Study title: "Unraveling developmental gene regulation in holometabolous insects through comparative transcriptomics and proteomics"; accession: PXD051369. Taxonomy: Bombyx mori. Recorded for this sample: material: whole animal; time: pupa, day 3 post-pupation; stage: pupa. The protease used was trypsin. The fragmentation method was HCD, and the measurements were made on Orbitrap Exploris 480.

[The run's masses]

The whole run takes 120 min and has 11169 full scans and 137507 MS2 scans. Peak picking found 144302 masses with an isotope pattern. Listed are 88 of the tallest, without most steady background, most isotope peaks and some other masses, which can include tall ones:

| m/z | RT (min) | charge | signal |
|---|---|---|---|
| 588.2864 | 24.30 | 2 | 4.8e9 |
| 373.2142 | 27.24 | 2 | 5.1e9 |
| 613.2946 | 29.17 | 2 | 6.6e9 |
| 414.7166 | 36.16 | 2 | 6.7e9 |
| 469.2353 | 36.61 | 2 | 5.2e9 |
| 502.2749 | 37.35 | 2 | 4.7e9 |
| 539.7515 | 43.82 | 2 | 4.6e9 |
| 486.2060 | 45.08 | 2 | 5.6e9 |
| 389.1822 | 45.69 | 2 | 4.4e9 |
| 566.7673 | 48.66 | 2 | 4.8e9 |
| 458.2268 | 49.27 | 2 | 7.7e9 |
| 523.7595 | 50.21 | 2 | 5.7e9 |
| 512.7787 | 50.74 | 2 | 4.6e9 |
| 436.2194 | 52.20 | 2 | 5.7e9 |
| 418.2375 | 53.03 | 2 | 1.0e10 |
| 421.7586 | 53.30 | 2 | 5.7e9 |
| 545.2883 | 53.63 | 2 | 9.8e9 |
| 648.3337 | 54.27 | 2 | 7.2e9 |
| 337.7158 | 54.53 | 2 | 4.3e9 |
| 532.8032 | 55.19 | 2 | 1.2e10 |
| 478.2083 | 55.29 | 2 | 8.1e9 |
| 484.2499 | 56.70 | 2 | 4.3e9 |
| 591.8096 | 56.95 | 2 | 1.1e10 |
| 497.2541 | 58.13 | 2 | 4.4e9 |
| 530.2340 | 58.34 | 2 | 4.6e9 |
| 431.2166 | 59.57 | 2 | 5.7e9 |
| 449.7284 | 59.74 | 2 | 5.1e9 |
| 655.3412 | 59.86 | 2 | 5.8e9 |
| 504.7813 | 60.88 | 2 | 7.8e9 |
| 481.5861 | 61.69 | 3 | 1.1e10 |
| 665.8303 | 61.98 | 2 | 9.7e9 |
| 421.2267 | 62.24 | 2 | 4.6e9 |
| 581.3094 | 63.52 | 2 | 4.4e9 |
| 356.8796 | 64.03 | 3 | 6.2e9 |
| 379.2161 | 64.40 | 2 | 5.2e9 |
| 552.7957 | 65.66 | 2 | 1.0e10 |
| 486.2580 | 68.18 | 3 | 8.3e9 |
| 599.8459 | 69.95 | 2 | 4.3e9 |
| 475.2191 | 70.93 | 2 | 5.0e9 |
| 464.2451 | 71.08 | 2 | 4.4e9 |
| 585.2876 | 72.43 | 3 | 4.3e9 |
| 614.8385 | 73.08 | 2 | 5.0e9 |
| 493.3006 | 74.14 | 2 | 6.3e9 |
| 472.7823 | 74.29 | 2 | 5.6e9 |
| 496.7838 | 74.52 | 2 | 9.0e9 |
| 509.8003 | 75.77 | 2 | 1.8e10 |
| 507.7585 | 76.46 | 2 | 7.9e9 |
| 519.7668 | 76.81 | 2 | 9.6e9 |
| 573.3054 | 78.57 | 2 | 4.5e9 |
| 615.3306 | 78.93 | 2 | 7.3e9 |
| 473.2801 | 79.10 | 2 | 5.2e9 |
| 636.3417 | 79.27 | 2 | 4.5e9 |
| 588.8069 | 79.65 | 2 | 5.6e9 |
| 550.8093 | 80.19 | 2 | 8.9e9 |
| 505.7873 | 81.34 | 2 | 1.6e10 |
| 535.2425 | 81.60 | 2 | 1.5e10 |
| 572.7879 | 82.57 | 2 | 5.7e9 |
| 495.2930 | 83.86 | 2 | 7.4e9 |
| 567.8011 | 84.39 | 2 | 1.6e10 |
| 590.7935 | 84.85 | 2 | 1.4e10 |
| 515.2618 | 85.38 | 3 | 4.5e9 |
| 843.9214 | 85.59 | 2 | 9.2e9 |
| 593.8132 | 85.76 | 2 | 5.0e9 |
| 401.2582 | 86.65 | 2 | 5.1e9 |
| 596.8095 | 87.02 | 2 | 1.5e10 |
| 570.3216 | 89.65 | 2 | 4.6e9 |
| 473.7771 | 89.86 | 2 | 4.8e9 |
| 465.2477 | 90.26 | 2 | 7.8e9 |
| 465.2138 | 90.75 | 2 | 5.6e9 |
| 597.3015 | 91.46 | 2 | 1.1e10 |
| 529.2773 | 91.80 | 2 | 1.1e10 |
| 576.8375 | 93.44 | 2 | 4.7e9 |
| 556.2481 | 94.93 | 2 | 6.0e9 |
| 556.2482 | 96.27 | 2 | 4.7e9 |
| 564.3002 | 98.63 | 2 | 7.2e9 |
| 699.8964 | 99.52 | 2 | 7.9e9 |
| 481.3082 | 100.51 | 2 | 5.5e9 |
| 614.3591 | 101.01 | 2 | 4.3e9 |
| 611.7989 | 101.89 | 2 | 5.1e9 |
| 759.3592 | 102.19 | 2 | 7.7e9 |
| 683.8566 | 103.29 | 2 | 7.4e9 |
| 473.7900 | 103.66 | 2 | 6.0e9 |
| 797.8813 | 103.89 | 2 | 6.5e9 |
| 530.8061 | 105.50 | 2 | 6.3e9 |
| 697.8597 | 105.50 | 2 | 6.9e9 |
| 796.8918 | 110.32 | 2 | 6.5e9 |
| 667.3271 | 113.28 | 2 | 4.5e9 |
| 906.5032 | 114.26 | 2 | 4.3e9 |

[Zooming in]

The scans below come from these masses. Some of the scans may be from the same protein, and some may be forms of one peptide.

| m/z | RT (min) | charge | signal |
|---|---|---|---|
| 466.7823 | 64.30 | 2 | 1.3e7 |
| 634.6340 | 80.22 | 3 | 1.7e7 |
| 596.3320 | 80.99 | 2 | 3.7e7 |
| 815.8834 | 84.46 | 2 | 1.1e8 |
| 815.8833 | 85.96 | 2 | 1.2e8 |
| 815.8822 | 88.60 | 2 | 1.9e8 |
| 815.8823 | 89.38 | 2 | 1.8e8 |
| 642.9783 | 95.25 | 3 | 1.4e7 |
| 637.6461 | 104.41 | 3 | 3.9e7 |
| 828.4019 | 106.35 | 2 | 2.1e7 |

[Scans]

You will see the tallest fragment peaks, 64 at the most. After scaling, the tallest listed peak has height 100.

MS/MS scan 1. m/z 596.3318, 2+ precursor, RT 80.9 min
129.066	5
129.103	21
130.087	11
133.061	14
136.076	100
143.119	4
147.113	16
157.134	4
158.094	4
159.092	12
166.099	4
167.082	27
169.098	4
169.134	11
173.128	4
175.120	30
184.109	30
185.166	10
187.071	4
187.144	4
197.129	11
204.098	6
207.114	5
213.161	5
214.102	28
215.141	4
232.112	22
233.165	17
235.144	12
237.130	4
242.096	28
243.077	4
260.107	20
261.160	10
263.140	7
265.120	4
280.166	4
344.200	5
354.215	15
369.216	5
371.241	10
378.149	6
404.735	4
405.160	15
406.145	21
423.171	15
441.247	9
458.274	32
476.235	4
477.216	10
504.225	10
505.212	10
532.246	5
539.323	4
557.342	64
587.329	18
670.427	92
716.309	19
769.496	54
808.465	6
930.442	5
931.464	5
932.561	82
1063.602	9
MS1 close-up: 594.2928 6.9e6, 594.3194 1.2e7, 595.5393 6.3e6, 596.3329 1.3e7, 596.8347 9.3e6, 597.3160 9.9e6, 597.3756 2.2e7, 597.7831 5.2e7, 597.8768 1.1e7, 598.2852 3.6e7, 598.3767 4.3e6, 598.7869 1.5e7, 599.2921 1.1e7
Suggested sequence: QMYVIVSPVR, probability 0.99
From: Sex-specific storage-protein 1 (SP1, P09179)
Fragment assignments:
129.066	5	?
129.103	21	?
130.087	11	?
133.061	14	?
136.076	100	immonium Y
143.119	4	?
147.113	16	?
157.134	4	?
158.094	4	y1-NH3
159.092	12	?
166.099	4	?
167.082	27	?
169.098	4	?
169.134	11	int PV-CO
173.128	4	?
175.120	30	y1
184.109	30	?
185.166	10	int VI-CO
187.071	4	?
187.144	4	?
197.129	11	int PV
204.098	6	?
207.114	5	?
213.161	5	int VI
214.102	28	?
215.141	4	?
232.112	22	a2
233.165	17	?
235.144	12	int YV-CO
237.130	4	?
242.096	28	b2-H2O
243.077	4	?
260.107	20	b2
261.160	10	?
263.140	7	int YV
265.120	4	?
280.166	4	?
344.200	5	?
354.215	15	y3-NH3
369.216	5	?
371.241	10	y3
378.149	6	?
404.735	4	?
405.160	15	b3-H2O
406.145	21	b3-NH3
423.171	15	b3
441.247	9	y4-NH3
458.274	32	y4
476.235	4	?
477.216	10	?
504.225	10	b4-H2O
505.212	10	b4-NH3
532.246	5	?
539.323	4	?
557.342	64	y5
587.329	18	parent-H2O^2
670.427	92	y6
716.309	19	?
769.496	54	y7
808.465	6	?
930.442	5	?
931.464	5	?
932.561	82	y8
1063.602	9	y9

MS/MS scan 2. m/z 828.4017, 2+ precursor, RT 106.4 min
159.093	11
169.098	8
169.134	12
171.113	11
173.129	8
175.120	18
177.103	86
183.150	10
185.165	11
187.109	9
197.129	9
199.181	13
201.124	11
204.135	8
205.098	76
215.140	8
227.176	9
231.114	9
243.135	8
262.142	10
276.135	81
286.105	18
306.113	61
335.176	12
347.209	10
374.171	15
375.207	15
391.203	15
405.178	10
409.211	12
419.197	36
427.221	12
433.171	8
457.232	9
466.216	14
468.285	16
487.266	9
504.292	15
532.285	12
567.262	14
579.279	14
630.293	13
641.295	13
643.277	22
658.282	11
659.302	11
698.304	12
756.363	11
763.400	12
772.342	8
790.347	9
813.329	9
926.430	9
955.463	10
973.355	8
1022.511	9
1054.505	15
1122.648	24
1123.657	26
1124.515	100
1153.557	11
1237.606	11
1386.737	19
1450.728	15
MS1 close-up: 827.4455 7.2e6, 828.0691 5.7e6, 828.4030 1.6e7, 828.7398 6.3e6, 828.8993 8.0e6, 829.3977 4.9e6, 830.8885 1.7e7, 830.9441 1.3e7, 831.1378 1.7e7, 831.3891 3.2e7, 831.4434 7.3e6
Suggested sequence: TGM(ox)LLPTLDMTMMK(cam), probability 0.75
From: Sex-specific storage-protein 1 (SP1, P09179), if the peptide is right
Fragment assignments:
159.093	11	?
169.098	8	?
169.134	12	?
171.113	11	?
173.129	8	?
175.120	18	?
177.103	86	?
183.150	10	?
185.165	11	?
187.109	9	y1-NH3
197.129	9	?
199.181	13	?
201.124	11	?
204.135	8	y1
205.098	76	?
215.140	8	?
227.176	9	?
231.114	9	?
243.135	8	?
262.142	10	?
276.135	81	?
286.105	18	?
306.113	61	b3
335.176	12	y2
347.209	10	?
374.171	15	?
375.207	15	?
391.203	15	a4
405.178	10	?
409.211	12	?
419.197	36	b4
427.221	12	int PTLD
433.171	8	?
457.232	9	?
466.216	14	y3
468.285	16	b5-CH4SO
487.266	9	?
504.292	15	?
532.285	12	b5
567.262	14	y4
579.279	14	?
630.293	13	?
641.295	13	?
643.277	22	?
658.282	11	?
659.302	11	?
698.304	12	y5
756.363	11	?
763.400	12	?
772.342	8	?
790.347	9	?
813.329	9	y6
926.430	9	y7
955.463	10	?
973.355	8	?
1022.511	9	?
1054.505	15	?
1122.648	24	?
1123.657	26	?
1124.515	100	y9
1153.557	11	?
1237.606	11	y10
1386.737	19	?
1450.728	15	?

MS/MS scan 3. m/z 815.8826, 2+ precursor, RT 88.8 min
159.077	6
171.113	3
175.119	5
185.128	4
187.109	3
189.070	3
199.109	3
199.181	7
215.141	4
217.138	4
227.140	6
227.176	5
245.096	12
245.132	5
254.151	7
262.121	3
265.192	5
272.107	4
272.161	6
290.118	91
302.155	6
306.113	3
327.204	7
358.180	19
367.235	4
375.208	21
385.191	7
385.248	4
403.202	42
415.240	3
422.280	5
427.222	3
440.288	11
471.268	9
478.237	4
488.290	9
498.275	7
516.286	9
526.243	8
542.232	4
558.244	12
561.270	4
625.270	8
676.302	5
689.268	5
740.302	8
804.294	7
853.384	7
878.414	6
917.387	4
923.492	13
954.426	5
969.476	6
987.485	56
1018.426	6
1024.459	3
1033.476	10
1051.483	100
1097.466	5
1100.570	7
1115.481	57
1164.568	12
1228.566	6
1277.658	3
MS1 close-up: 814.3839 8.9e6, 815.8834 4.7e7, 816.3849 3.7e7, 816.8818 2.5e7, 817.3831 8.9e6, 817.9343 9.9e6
Suggested sequence: TGMLLPTLDM(diox)TMM(ox)K, probability 0.40 or TGMLLPTLDM(diox)TM(ox)MK, probability 0.40 or TGMLLPTLDMTM(diox)M(ox)K, probability 0.05
The fragments leave the site open.
From: Sex-specific storage-protein 1 (SP1, P09179)
Fragment assignments (best match):
159.077	6	b2
171.113	3	?
175.119	5	?
185.128	4	?
187.109	3	?
189.070	3	?
199.109	3	?
199.181	7	?
215.141	4	?
217.138	4	?
227.140	6	?
227.176	5	?
245.096	12	?
245.132	5	?
254.151	7	?
262.121	3	a3
265.192	5	?
272.107	4	b3-H2O
272.161	6	?
290.118	91	b3
302.155	6	int GML
306.113	3	?
327.204	7	?
358.180	19	?
367.235	4	?
375.208	21	a4
385.191	7	b4-H2O
385.248	4	?
403.202	42	b4
415.240	3	int GMLL
422.280	5	?
427.222	3	int PTLD
440.288	11	?
471.268	9	?
478.237	4	?
488.290	9	a5
498.275	7	b5-H2O
516.286	9	b5
526.243	8	y4
542.232	4	?
558.244	12	y9^2
561.270	4	?
625.270	8	y5-CH4SO
676.302	5	?
689.268	5	y5
740.302	8	y6-CH4SO
804.294	7	y6
853.384	7	y7-CH4SO
878.414	6	?
917.387	4	y7
923.492	13	?
954.426	5	y8-CH4SO
969.476	6	?
987.485	56	?
1018.426	6	y8
1024.459	3	?
1033.476	10	?
1051.483	100	y9-CH4SO
1097.466	5	y9-H2O
1100.570	7	?
1115.481	57	y9
1164.568	12	y10-CH4SO
1228.566	6	y10
1277.658	3	y11-CH4SO

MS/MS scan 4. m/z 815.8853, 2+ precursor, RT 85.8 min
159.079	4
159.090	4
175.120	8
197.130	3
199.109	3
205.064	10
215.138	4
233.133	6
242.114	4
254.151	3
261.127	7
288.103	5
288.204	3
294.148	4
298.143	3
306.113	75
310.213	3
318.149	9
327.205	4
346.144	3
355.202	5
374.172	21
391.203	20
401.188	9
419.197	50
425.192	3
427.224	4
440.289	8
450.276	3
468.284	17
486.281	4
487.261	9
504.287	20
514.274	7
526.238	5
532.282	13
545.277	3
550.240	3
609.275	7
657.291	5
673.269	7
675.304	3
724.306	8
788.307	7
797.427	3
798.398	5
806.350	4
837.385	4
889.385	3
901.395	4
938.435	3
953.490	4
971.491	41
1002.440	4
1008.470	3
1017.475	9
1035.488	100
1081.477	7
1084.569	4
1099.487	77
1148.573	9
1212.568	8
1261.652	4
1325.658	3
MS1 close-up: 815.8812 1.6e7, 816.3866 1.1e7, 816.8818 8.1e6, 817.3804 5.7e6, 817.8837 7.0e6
Suggested sequence: TGM(ox)LLPTLDMTM(diox)MK, probability 0.40 or TGM(ox)LLPTLDM(diox)TMMK, probability 0.35 or TGM(ox)LLPTLDMTMM(diox)K, probability 0.15
The fragments leave the site open.
From: Sex-specific storage-protein 1 (SP1, P09179)
Fragment assignments (best match):
159.079	4	b2
159.090	4	?
175.120	8	?
197.130	3	int TL-H2O
199.109	3	int PT
205.064	10	int GM(ox)
215.138	4	int TL
233.133	6	?
242.114	4	b3-CH4SO
254.151	3	?
261.127	7	y2-NH3
288.103	5	b3-H2O
288.204	3	?
294.148	4	?
298.143	3	?
306.113	75	b3
310.213	3	?
318.149	9	int GM(ox)L
327.205	4	?
346.144	3	?
355.202	5	b4-CH4SO
374.172	21	?
391.203	20	a4
401.188	9	b4-H2O
419.197	50	b4
425.192	3	?
427.224	4	?
440.289	8	?
450.276	3	?
468.284	17	b5-CH4SO
486.281	4	?
487.261	9	?
504.287	20	a5
514.274	7	b5-H2O
526.238	5	?
532.282	13	b5
545.277	3	?
550.240	3	y9^2
609.275	7	?
657.291	5	?
673.269	7	y5
675.304	3	?
724.306	8	?
788.307	7	y6
797.427	3	?
798.398	5	?
806.350	4	?
837.385	4	?
889.385	3	?
901.395	4	y7
938.435	3	?
953.490	4	?
971.491	41	?
1002.440	4	y8
1008.470	3	?
1017.475	9	?
1035.488	100	?
1081.477	7	y9-H2O
1084.569	4	?
1099.487	77	y9
1148.573	9	?
1212.568	8	y10
1261.652	4	?
1325.658	3	y11

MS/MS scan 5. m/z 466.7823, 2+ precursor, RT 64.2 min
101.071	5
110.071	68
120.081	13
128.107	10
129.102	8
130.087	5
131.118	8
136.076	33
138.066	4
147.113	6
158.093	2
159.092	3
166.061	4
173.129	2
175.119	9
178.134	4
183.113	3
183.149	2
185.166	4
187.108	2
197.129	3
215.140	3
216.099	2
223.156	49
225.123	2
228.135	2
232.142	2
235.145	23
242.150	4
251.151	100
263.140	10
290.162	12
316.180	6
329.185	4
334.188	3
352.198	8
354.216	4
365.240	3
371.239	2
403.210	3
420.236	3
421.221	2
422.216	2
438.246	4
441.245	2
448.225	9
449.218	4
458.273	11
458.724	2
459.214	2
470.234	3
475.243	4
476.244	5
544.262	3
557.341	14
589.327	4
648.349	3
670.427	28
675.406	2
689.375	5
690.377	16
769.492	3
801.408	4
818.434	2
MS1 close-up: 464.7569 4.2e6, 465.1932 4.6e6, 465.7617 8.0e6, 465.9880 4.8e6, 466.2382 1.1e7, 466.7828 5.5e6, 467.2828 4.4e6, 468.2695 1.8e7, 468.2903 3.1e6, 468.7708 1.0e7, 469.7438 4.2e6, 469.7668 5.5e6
Relative to scan 1, this peptide measures about 259.10 Da lighter. The peaks in common include scan 1's y1, y3, y4, y5, y6 and y7.
Suggested sequence: YVIVSPVR, probability 0.99
From: Sex-specific storage-protein 1 (SP1, P09179)
Fragment assignments:
101.071	5	?
110.071	68	?
120.081	13	?
128.107	10	?
129.102	8	?
130.087	5	?
131.118	8	?
136.076	33	immonium Y
138.066	4	?
147.113	6	?
158.093	2	y1-NH3
159.092	3	?
166.061	4	?
173.129	2	?
175.119	9	y1
178.134	4	?
183.113	3	?
183.149	2	?
185.166	4	?
187.108	2	?
197.129	3	?
215.140	3	?
216.099	2	?
223.156	49	?
225.123	2	?
228.135	2	?
232.142	2	?
235.145	23	a2
242.150	4	?
251.151	100	?
263.140	10	b2
290.162	12	?
316.180	6	?
329.185	4	?
334.188	3	?
352.198	8	?
354.216	4	y3-NH3
365.240	3	?
371.239	2	y3
403.210	3	?
420.236	3	?
421.221	2	?
422.216	2	?
438.246	4	?
441.245	2	y4-NH3
448.225	9	?
449.218	4	?
458.273	11	y4
458.724	2	?
459.214	2	?
470.234	3	?
475.243	4	?
476.244	5	?
544.262	3	?
557.341	14	y5
589.327	4	?
648.349	3	?
670.427	28	y6
675.406	2	?
689.375	5	?
690.377	16	?
769.492	3	y7
801.408	4	?
818.434	2	?

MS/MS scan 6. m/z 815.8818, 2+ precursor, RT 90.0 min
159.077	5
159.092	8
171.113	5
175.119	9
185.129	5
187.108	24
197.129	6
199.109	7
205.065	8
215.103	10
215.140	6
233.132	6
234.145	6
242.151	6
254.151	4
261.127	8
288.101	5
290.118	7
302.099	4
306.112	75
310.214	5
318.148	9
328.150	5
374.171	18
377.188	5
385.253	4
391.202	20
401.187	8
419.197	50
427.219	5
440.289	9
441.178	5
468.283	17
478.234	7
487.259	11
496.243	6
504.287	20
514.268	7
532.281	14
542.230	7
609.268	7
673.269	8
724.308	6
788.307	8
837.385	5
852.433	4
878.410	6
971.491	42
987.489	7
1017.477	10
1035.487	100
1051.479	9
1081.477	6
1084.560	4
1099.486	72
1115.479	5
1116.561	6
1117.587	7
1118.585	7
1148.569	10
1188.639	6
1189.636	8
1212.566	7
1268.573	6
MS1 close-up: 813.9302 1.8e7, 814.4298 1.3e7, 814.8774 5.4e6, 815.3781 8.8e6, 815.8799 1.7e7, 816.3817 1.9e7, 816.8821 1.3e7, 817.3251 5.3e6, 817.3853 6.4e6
Suggested sequence: TGM(ox)LLPTLDMTM(diox)MK, probability 0.50 or TGM(ox)LLPTLDMTMM(diox)K, probability 0.35
The fragments leave the site open.
From: Sex-specific storage-protein 1 (SP1, P09179)
Fragment assignments (best match):
159.077	5	b2
159.092	8	?
171.113	5	?
175.119	9	?
185.129	5	?
187.108	24	?
197.129	6	?
199.109	7	?
205.065	8	?
215.103	10	?
215.140	6	?
233.132	6	?
234.145	6	?
242.151	6	?
254.151	4	?
261.127	8	y2-NH3
288.101	5	b3-H2O
290.118	7	?
302.099	4	?
306.112	75	b3
310.214	5	?
318.148	9	int GM(ox)L
328.150	5	?
374.171	18	?
377.188	5	?
385.253	4	?
391.202	20	a4
401.187	8	b4-H2O
419.197	50	b4
427.219	5	int PTLD
440.289	9	?
441.178	5	y3
468.283	17	b5-CH4SO
478.234	7	?
487.259	11	?
496.243	6	?
504.287	20	a5
514.268	7	b5-H2O
532.281	14	b5
542.230	7	y4
609.268	7	?
673.269	8	y5
724.308	6	?
788.307	8	y6
837.385	5	?
852.433	4	?
878.410	6	?
971.491	42	?
987.489	7	?
1017.477	10	?
1035.487	100	?
1051.479	9	?
1081.477	6	y9-H2O
1084.560	4	?
1099.486	72	y9
1115.479	5	?
1116.561	6	?
1117.587	7	?
1118.585	7	?
1148.569	10	?
1188.639	6	?
1189.636	8	?
1212.566	7	y10
1268.573	6	?

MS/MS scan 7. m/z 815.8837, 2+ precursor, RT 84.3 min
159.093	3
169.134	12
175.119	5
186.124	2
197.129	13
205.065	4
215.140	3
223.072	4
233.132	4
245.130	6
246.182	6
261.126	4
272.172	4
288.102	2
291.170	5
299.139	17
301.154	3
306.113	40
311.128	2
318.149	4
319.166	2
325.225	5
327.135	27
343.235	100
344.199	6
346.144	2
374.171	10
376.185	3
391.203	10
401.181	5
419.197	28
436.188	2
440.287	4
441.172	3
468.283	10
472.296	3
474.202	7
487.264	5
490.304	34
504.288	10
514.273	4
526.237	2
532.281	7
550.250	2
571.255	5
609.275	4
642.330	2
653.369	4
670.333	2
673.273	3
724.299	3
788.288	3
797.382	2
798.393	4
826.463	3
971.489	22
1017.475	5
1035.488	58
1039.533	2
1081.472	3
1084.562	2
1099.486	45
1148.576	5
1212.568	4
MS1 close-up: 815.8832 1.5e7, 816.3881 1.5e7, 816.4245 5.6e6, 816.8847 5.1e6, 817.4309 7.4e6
Suggested sequence: TGM(ox)LLPTLDM(diox)TMMK, probability 0.15 or TGM(ox)LLPTLDMTM(diox)MK, probability 0.15 or TGM(ox)LLPTLDMTMM(diox)K, probability 0.05
The fragments leave the site open.
From: Sex-specific storage-protein 1 (SP1, P09179), if the peptide is right
Fragment assignments (best match):
159.093	3	?
169.134	12	?
175.119	5	?
186.124	2	?
197.129	13	?
205.065	4	?
215.140	3	?
223.072	4	?
233.132	4	?
245.130	6	?
246.182	6	?
261.126	4	y2-NH3
272.172	4	?
288.102	2	b3-H2O
291.170	5	?
299.139	17	?
301.154	3	?
306.113	40	b3
311.128	2	?
318.149	4	int GM(ox)L
319.166	2	?
325.225	5	?
327.135	27	?
343.235	100	?
344.199	6	?
346.144	2	?
374.171	10	?
376.185	3	?
391.203	10	a4
401.181	5	?
419.197	28	b4
436.188	2	?
440.287	4	?
441.172	3	?
468.283	10	b5-CH4SO
472.296	3	?
474.202	7	?
487.264	5	?
490.304	34	?
504.288	10	a5
514.273	4	b5-H2O
526.237	2	?
532.281	7	b5
550.250	2	y9^2
571.255	5	?
609.275	4	?
642.330	2	?
653.369	4	?
670.333	2	?
673.273	3	y5
724.299	3	?
788.288	3	?
797.382	2	?
798.393	4	?
826.463	3	?
971.489	22	?
1017.475	5	?
1035.488	58	?
1039.533	2	?
1081.472	3	y9-H2O
1084.562	2	?
1099.486	45	y9
1148.576	5	?
1212.568	4	y10

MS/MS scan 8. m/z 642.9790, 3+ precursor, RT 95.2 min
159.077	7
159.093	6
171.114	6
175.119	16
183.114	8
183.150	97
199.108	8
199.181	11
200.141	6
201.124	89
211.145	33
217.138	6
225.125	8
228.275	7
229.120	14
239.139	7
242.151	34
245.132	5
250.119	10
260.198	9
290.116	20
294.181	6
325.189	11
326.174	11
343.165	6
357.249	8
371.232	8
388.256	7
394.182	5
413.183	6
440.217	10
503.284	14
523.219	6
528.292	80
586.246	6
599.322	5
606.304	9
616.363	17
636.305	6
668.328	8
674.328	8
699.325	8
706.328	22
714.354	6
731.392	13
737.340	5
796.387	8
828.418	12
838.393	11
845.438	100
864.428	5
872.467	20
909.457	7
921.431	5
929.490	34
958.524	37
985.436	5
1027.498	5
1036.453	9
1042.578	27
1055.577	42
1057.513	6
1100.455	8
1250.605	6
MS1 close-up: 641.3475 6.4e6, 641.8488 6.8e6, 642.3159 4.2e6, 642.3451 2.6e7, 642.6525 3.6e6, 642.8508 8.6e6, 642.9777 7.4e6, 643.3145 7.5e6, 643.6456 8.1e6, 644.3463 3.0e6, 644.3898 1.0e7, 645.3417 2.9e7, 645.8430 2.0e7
Suggested sequence: TGMLLPTLDM(ox)TMMK(cam)DR, probability 0.30 or TGMLLPTLDM(ox)TMM(cam)KDR, probability 0.05
The fragments leave the site open.
From: Sex-specific storage-protein 1 (SP1, P09179), if the peptide is right
Fragment assignments (best match):
159.077	7	b2
159.093	6	?
171.114	6	?
175.119	16	y1
183.114	8	?
183.150	97	?
199.108	8	?
199.181	11	?
200.141	6	?
201.124	89	?
211.145	33	?
217.138	6	?
225.125	8	?
228.275	7	?
229.120	14	?
239.139	7	?
242.151	34	?
245.132	5	?
250.119	10	?
260.198	9	?
290.116	20	b3
294.181	6	?
325.189	11	?
326.174	11	?
343.165	6	?
357.249	8	?
371.232	8	?
388.256	7	?
394.182	5	?
413.183	6	?
440.217	10	?
503.284	14	?
523.219	6	?
528.292	80	?
586.246	6	?
599.322	5	?
606.304	9	y4
616.363	17	?
636.305	6	?
668.328	8	?
674.328	8	y11-CH4SO^2
699.325	8	?
706.328	22	y11^2
714.354	6	?
731.392	13	?
737.340	5	y5
796.387	8	?
828.418	12	?
838.393	11	y6
845.438	100	?
864.428	5	?
872.467	20	?
909.457	7	?
921.431	5	y7-CH4SO
929.490	34	?
958.524	37	?
985.436	5	y7
1027.498	5	?
1036.453	9	y8-CH4SO
1042.578	27	?
1055.577	42	?
1057.513	6	?
1100.455	8	y8
1250.605	6	?

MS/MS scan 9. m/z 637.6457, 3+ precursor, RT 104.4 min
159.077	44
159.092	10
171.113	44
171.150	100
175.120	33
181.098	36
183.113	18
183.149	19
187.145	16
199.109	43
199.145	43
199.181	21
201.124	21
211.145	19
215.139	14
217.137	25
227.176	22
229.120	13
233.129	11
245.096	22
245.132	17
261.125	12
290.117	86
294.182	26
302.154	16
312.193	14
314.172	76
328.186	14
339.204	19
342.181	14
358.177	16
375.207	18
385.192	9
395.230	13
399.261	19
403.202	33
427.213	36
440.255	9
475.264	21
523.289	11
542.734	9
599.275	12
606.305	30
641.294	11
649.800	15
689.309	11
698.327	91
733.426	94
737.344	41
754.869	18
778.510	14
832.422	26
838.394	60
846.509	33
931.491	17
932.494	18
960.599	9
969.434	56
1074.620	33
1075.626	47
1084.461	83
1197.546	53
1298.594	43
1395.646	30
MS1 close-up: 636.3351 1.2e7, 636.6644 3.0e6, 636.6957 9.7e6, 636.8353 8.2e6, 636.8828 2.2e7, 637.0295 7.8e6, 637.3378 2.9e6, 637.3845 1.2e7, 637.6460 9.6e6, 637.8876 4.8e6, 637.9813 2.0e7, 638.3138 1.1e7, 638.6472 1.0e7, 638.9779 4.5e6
Suggested sequence: TGMLLPTLDMTMMK(cam)DR, probability 0.70 or TGMLLPTLDMTMMKD(cam)R, probability 0.05
The fragments leave the site open.
From: Sex-specific storage-protein 1 (SP1, P09179), if the peptide is right
Fragment assignments (best match):
159.077	44	b2
159.092	10	?
171.113	44	int PT-CO
171.150	100	?
175.120	33	y1
181.098	36	int PT-H2O
183.113	18	?
183.149	19	int LP-CO
187.145	16	int TL-CO
199.109	43	int PT
199.145	43	?
199.181	21	int LL-CO
201.124	21	int LD-CO
211.145	19	int LP
215.139	14	int TL
217.137	25	int ML-CO
227.176	22	int LL
229.120	13	int LD
233.129	11	?
245.096	22	?
245.132	17	int ML
261.125	12	?
290.117	86	b3
294.182	26	int LPT-H2O
302.154	16	int GML
312.193	14	int LPT
314.172	76	?
328.186	14	?
339.204	19	?
342.181	14	?
358.177	16	?
375.207	18	a4
385.192	9	b4-H2O
395.230	13	?
399.261	19	?
403.202	33	b4
427.213	36	?
440.255	9	?
475.264	21	y3
523.289	11	?
542.734	9	y8^2
599.275	12	y9^2
606.305	30	y4
641.294	11	?
649.800	15	y10^2
689.309	11	?
698.327	91	y11^2
733.426	94	?
737.344	41	y5
754.869	18	y12^2
778.510	14	?
832.422	26	?
838.394	60	y6
846.509	33	?
931.491	17	?
932.494	18	?
960.599	9	?
969.434	56	y7
1074.620	33	?
1075.626	47	?
1084.461	83	y8
1197.546	53	y9
1298.594	43	y10
1395.646	30	y11

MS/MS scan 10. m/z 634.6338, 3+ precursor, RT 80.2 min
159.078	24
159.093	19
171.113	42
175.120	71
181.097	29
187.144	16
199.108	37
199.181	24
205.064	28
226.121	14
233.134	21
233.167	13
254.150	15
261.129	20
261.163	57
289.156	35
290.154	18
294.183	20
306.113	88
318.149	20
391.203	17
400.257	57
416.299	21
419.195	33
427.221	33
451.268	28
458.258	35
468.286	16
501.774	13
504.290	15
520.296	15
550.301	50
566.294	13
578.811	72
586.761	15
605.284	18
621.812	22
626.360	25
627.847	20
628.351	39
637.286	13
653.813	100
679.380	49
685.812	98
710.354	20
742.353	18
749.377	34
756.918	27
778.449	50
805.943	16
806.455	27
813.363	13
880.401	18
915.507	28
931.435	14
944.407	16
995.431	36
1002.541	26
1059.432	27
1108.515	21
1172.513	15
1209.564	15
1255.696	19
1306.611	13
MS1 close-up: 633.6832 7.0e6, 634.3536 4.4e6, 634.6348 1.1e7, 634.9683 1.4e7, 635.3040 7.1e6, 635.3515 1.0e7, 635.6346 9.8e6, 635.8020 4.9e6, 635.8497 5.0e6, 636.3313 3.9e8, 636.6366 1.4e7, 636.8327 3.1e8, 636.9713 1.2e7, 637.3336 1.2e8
Suggested sequence: TGM(ox)LLPTLDMTM(diox)MKDR, probability 0.45 or TGM(ox)LLPTLDMTMM(diox)KDR, probability 0.45
The fragments leave the site open.
From: Sex-specific storage-protein 1 (SP1, P09179)
Fragment assignments (best match):
159.078	24	b2
159.093	19	?
171.113	42	?
175.120	71	y1
181.097	29	?
187.144	16	?
199.108	37	?
199.181	24	?
205.064	28	?
226.121	14	?
233.134	21	?
233.167	13	?
254.150	15	?
261.129	20	?
261.163	57	?
289.156	35	?
290.154	18	?
294.183	20	?
306.113	88	b3
318.149	20	int GM(ox)L
391.203	17	a4
400.257	57	?
416.299	21	?
419.195	33	b4
427.221	33	int PTLD
451.268	28	?
458.258	35	?
468.286	16	b5-CH4SO
501.774	13	?
504.290	15	?
520.296	15	?
550.301	50	?
566.294	13	?
578.811	72	?
586.761	15	y9^2
605.284	18	?
621.812	22	?
626.360	25	?
627.847	20	?
628.351	39	?
637.286	13	y10^2
653.813	100	?
679.380	49	?
685.812	98	y11^2
710.354	20	?
742.353	18	y12^2
749.377	34	?
756.918	27	?
778.449	50	?
805.943	16	?
806.455	27	?
813.363	13	y6
880.401	18	?
915.507	28	?
931.435	14	?
944.407	16	y7
995.431	36	?
1002.541	26	?
1059.432	27	y8
1108.515	21	?
1172.513	15	y9
1209.564	15	?
1255.696	19	?
1306.611	13	?

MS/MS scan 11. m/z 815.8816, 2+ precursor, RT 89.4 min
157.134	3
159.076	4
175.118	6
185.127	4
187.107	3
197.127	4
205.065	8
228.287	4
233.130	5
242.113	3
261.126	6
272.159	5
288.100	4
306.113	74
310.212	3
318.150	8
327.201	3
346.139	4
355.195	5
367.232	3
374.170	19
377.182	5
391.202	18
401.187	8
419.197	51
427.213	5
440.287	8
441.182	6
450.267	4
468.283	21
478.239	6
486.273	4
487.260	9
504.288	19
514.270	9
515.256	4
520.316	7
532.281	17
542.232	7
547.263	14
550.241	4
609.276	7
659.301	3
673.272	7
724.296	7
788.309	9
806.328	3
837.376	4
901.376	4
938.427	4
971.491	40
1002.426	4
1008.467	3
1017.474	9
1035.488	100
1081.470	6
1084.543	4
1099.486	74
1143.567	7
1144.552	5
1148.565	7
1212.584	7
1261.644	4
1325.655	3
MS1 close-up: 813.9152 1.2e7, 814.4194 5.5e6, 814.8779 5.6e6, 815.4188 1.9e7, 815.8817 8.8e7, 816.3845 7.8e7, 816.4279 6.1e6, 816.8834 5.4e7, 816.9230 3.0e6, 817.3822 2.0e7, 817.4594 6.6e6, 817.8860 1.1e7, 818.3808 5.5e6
Suggested sequence: TGM(ox)LLPTLDMTM(diox)MK, probability 0.50 or TGM(ox)LLPTLDMTMM(diox)K, probability 0.40
The fragments leave the site open.
From: Sex-specific storage-protein 1 (SP1, P09179)
Fragment assignments (best match):
157.134	3	?
159.076	4	b2
175.118	6	?
185.127	4	?
187.107	3	?
197.127	4	?
205.065	8	int GM(ox)
228.287	4	?
233.130	5	?
242.113	3	b3-CH4SO
261.126	6	y2-NH3
272.159	5	?
288.100	4	b3-H2O
306.113	74	b3
310.212	3	?
318.150	8	int GM(ox)L
327.201	3	?
346.139	4	?
355.195	5	b4-CH4SO
367.232	3	?
374.170	19	?
377.182	5	?
391.202	18	a4
401.187	8	b4-H2O
419.197	51	b4
427.213	5	?
440.287	8	?
441.182	6	y3
450.267	4	?
468.283	21	b5-CH4SO
478.239	6	?
486.273	4	?
487.260	9	?
504.288	19	a5
514.270	9	b5-H2O
515.256	4	?
520.316	7	?
532.281	17	b5
542.232	7	y4
547.263	14	?
550.241	4	y9^2
609.276	7	?
659.301	3	?
673.272	7	y5
724.296	7	?
788.309	9	y6
806.328	3	?
837.376	4	?
901.376	4	y7
938.427	4	?
971.491	40	?
1002.426	4	y8
1008.467	3	?
1017.474	9	?
1035.488	100	?
1081.470	6	y9-H2O
1084.543	4	?
1099.486	74	y9
1143.567	7	?
1144.552	5	?
1148.565	7	?
1212.584	7	y10
1261.644	4	?
1325.655	3	y11

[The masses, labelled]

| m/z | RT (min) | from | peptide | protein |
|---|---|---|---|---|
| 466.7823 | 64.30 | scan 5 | YVIVSPVR | SP1 |
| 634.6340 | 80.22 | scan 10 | TGM(ox)LLPTLDMTM(diox)MKDR (site uncertain) | SP1 |
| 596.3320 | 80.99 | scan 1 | QMYVIVSPVR | SP1 |
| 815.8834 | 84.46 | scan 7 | TGM(ox)LLPTLDM(diox)TMMK (only a guess) | SP1, if the peptide is right |
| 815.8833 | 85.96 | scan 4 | TGM(ox)LLPTLDMTM(diox)MK (site uncertain) | SP1 |
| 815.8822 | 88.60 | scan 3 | TGMLLPTLDM(diox)TMM(ox)K (site uncertain) | SP1 |
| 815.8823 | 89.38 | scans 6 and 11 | TGM(ox)LLPTLDMTM(diox)MK (site uncertain) | SP1 |
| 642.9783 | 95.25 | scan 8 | TGMLLPTLDM(ox)TMMK(cam)DR (only a guess) | SP1, if the peptide is right |
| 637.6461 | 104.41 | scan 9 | TGMLLPTLDMTMMK(cam)DR (uncertain) | SP1, if the peptide is right |
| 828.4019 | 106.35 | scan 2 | TGM(ox)LLPTLDMTMMK(cam) (uncertain) | SP1, if the peptide is right |

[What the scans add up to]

- Scans 1, 3, 4, 5, 6, 10 and 11: 4 peptides of Sex-specific storage-protein 1 (SP1, P09179). These scans cover residues 633-658 of its 747 residues. Scans 2, 7, 8 and 9 may belong here too.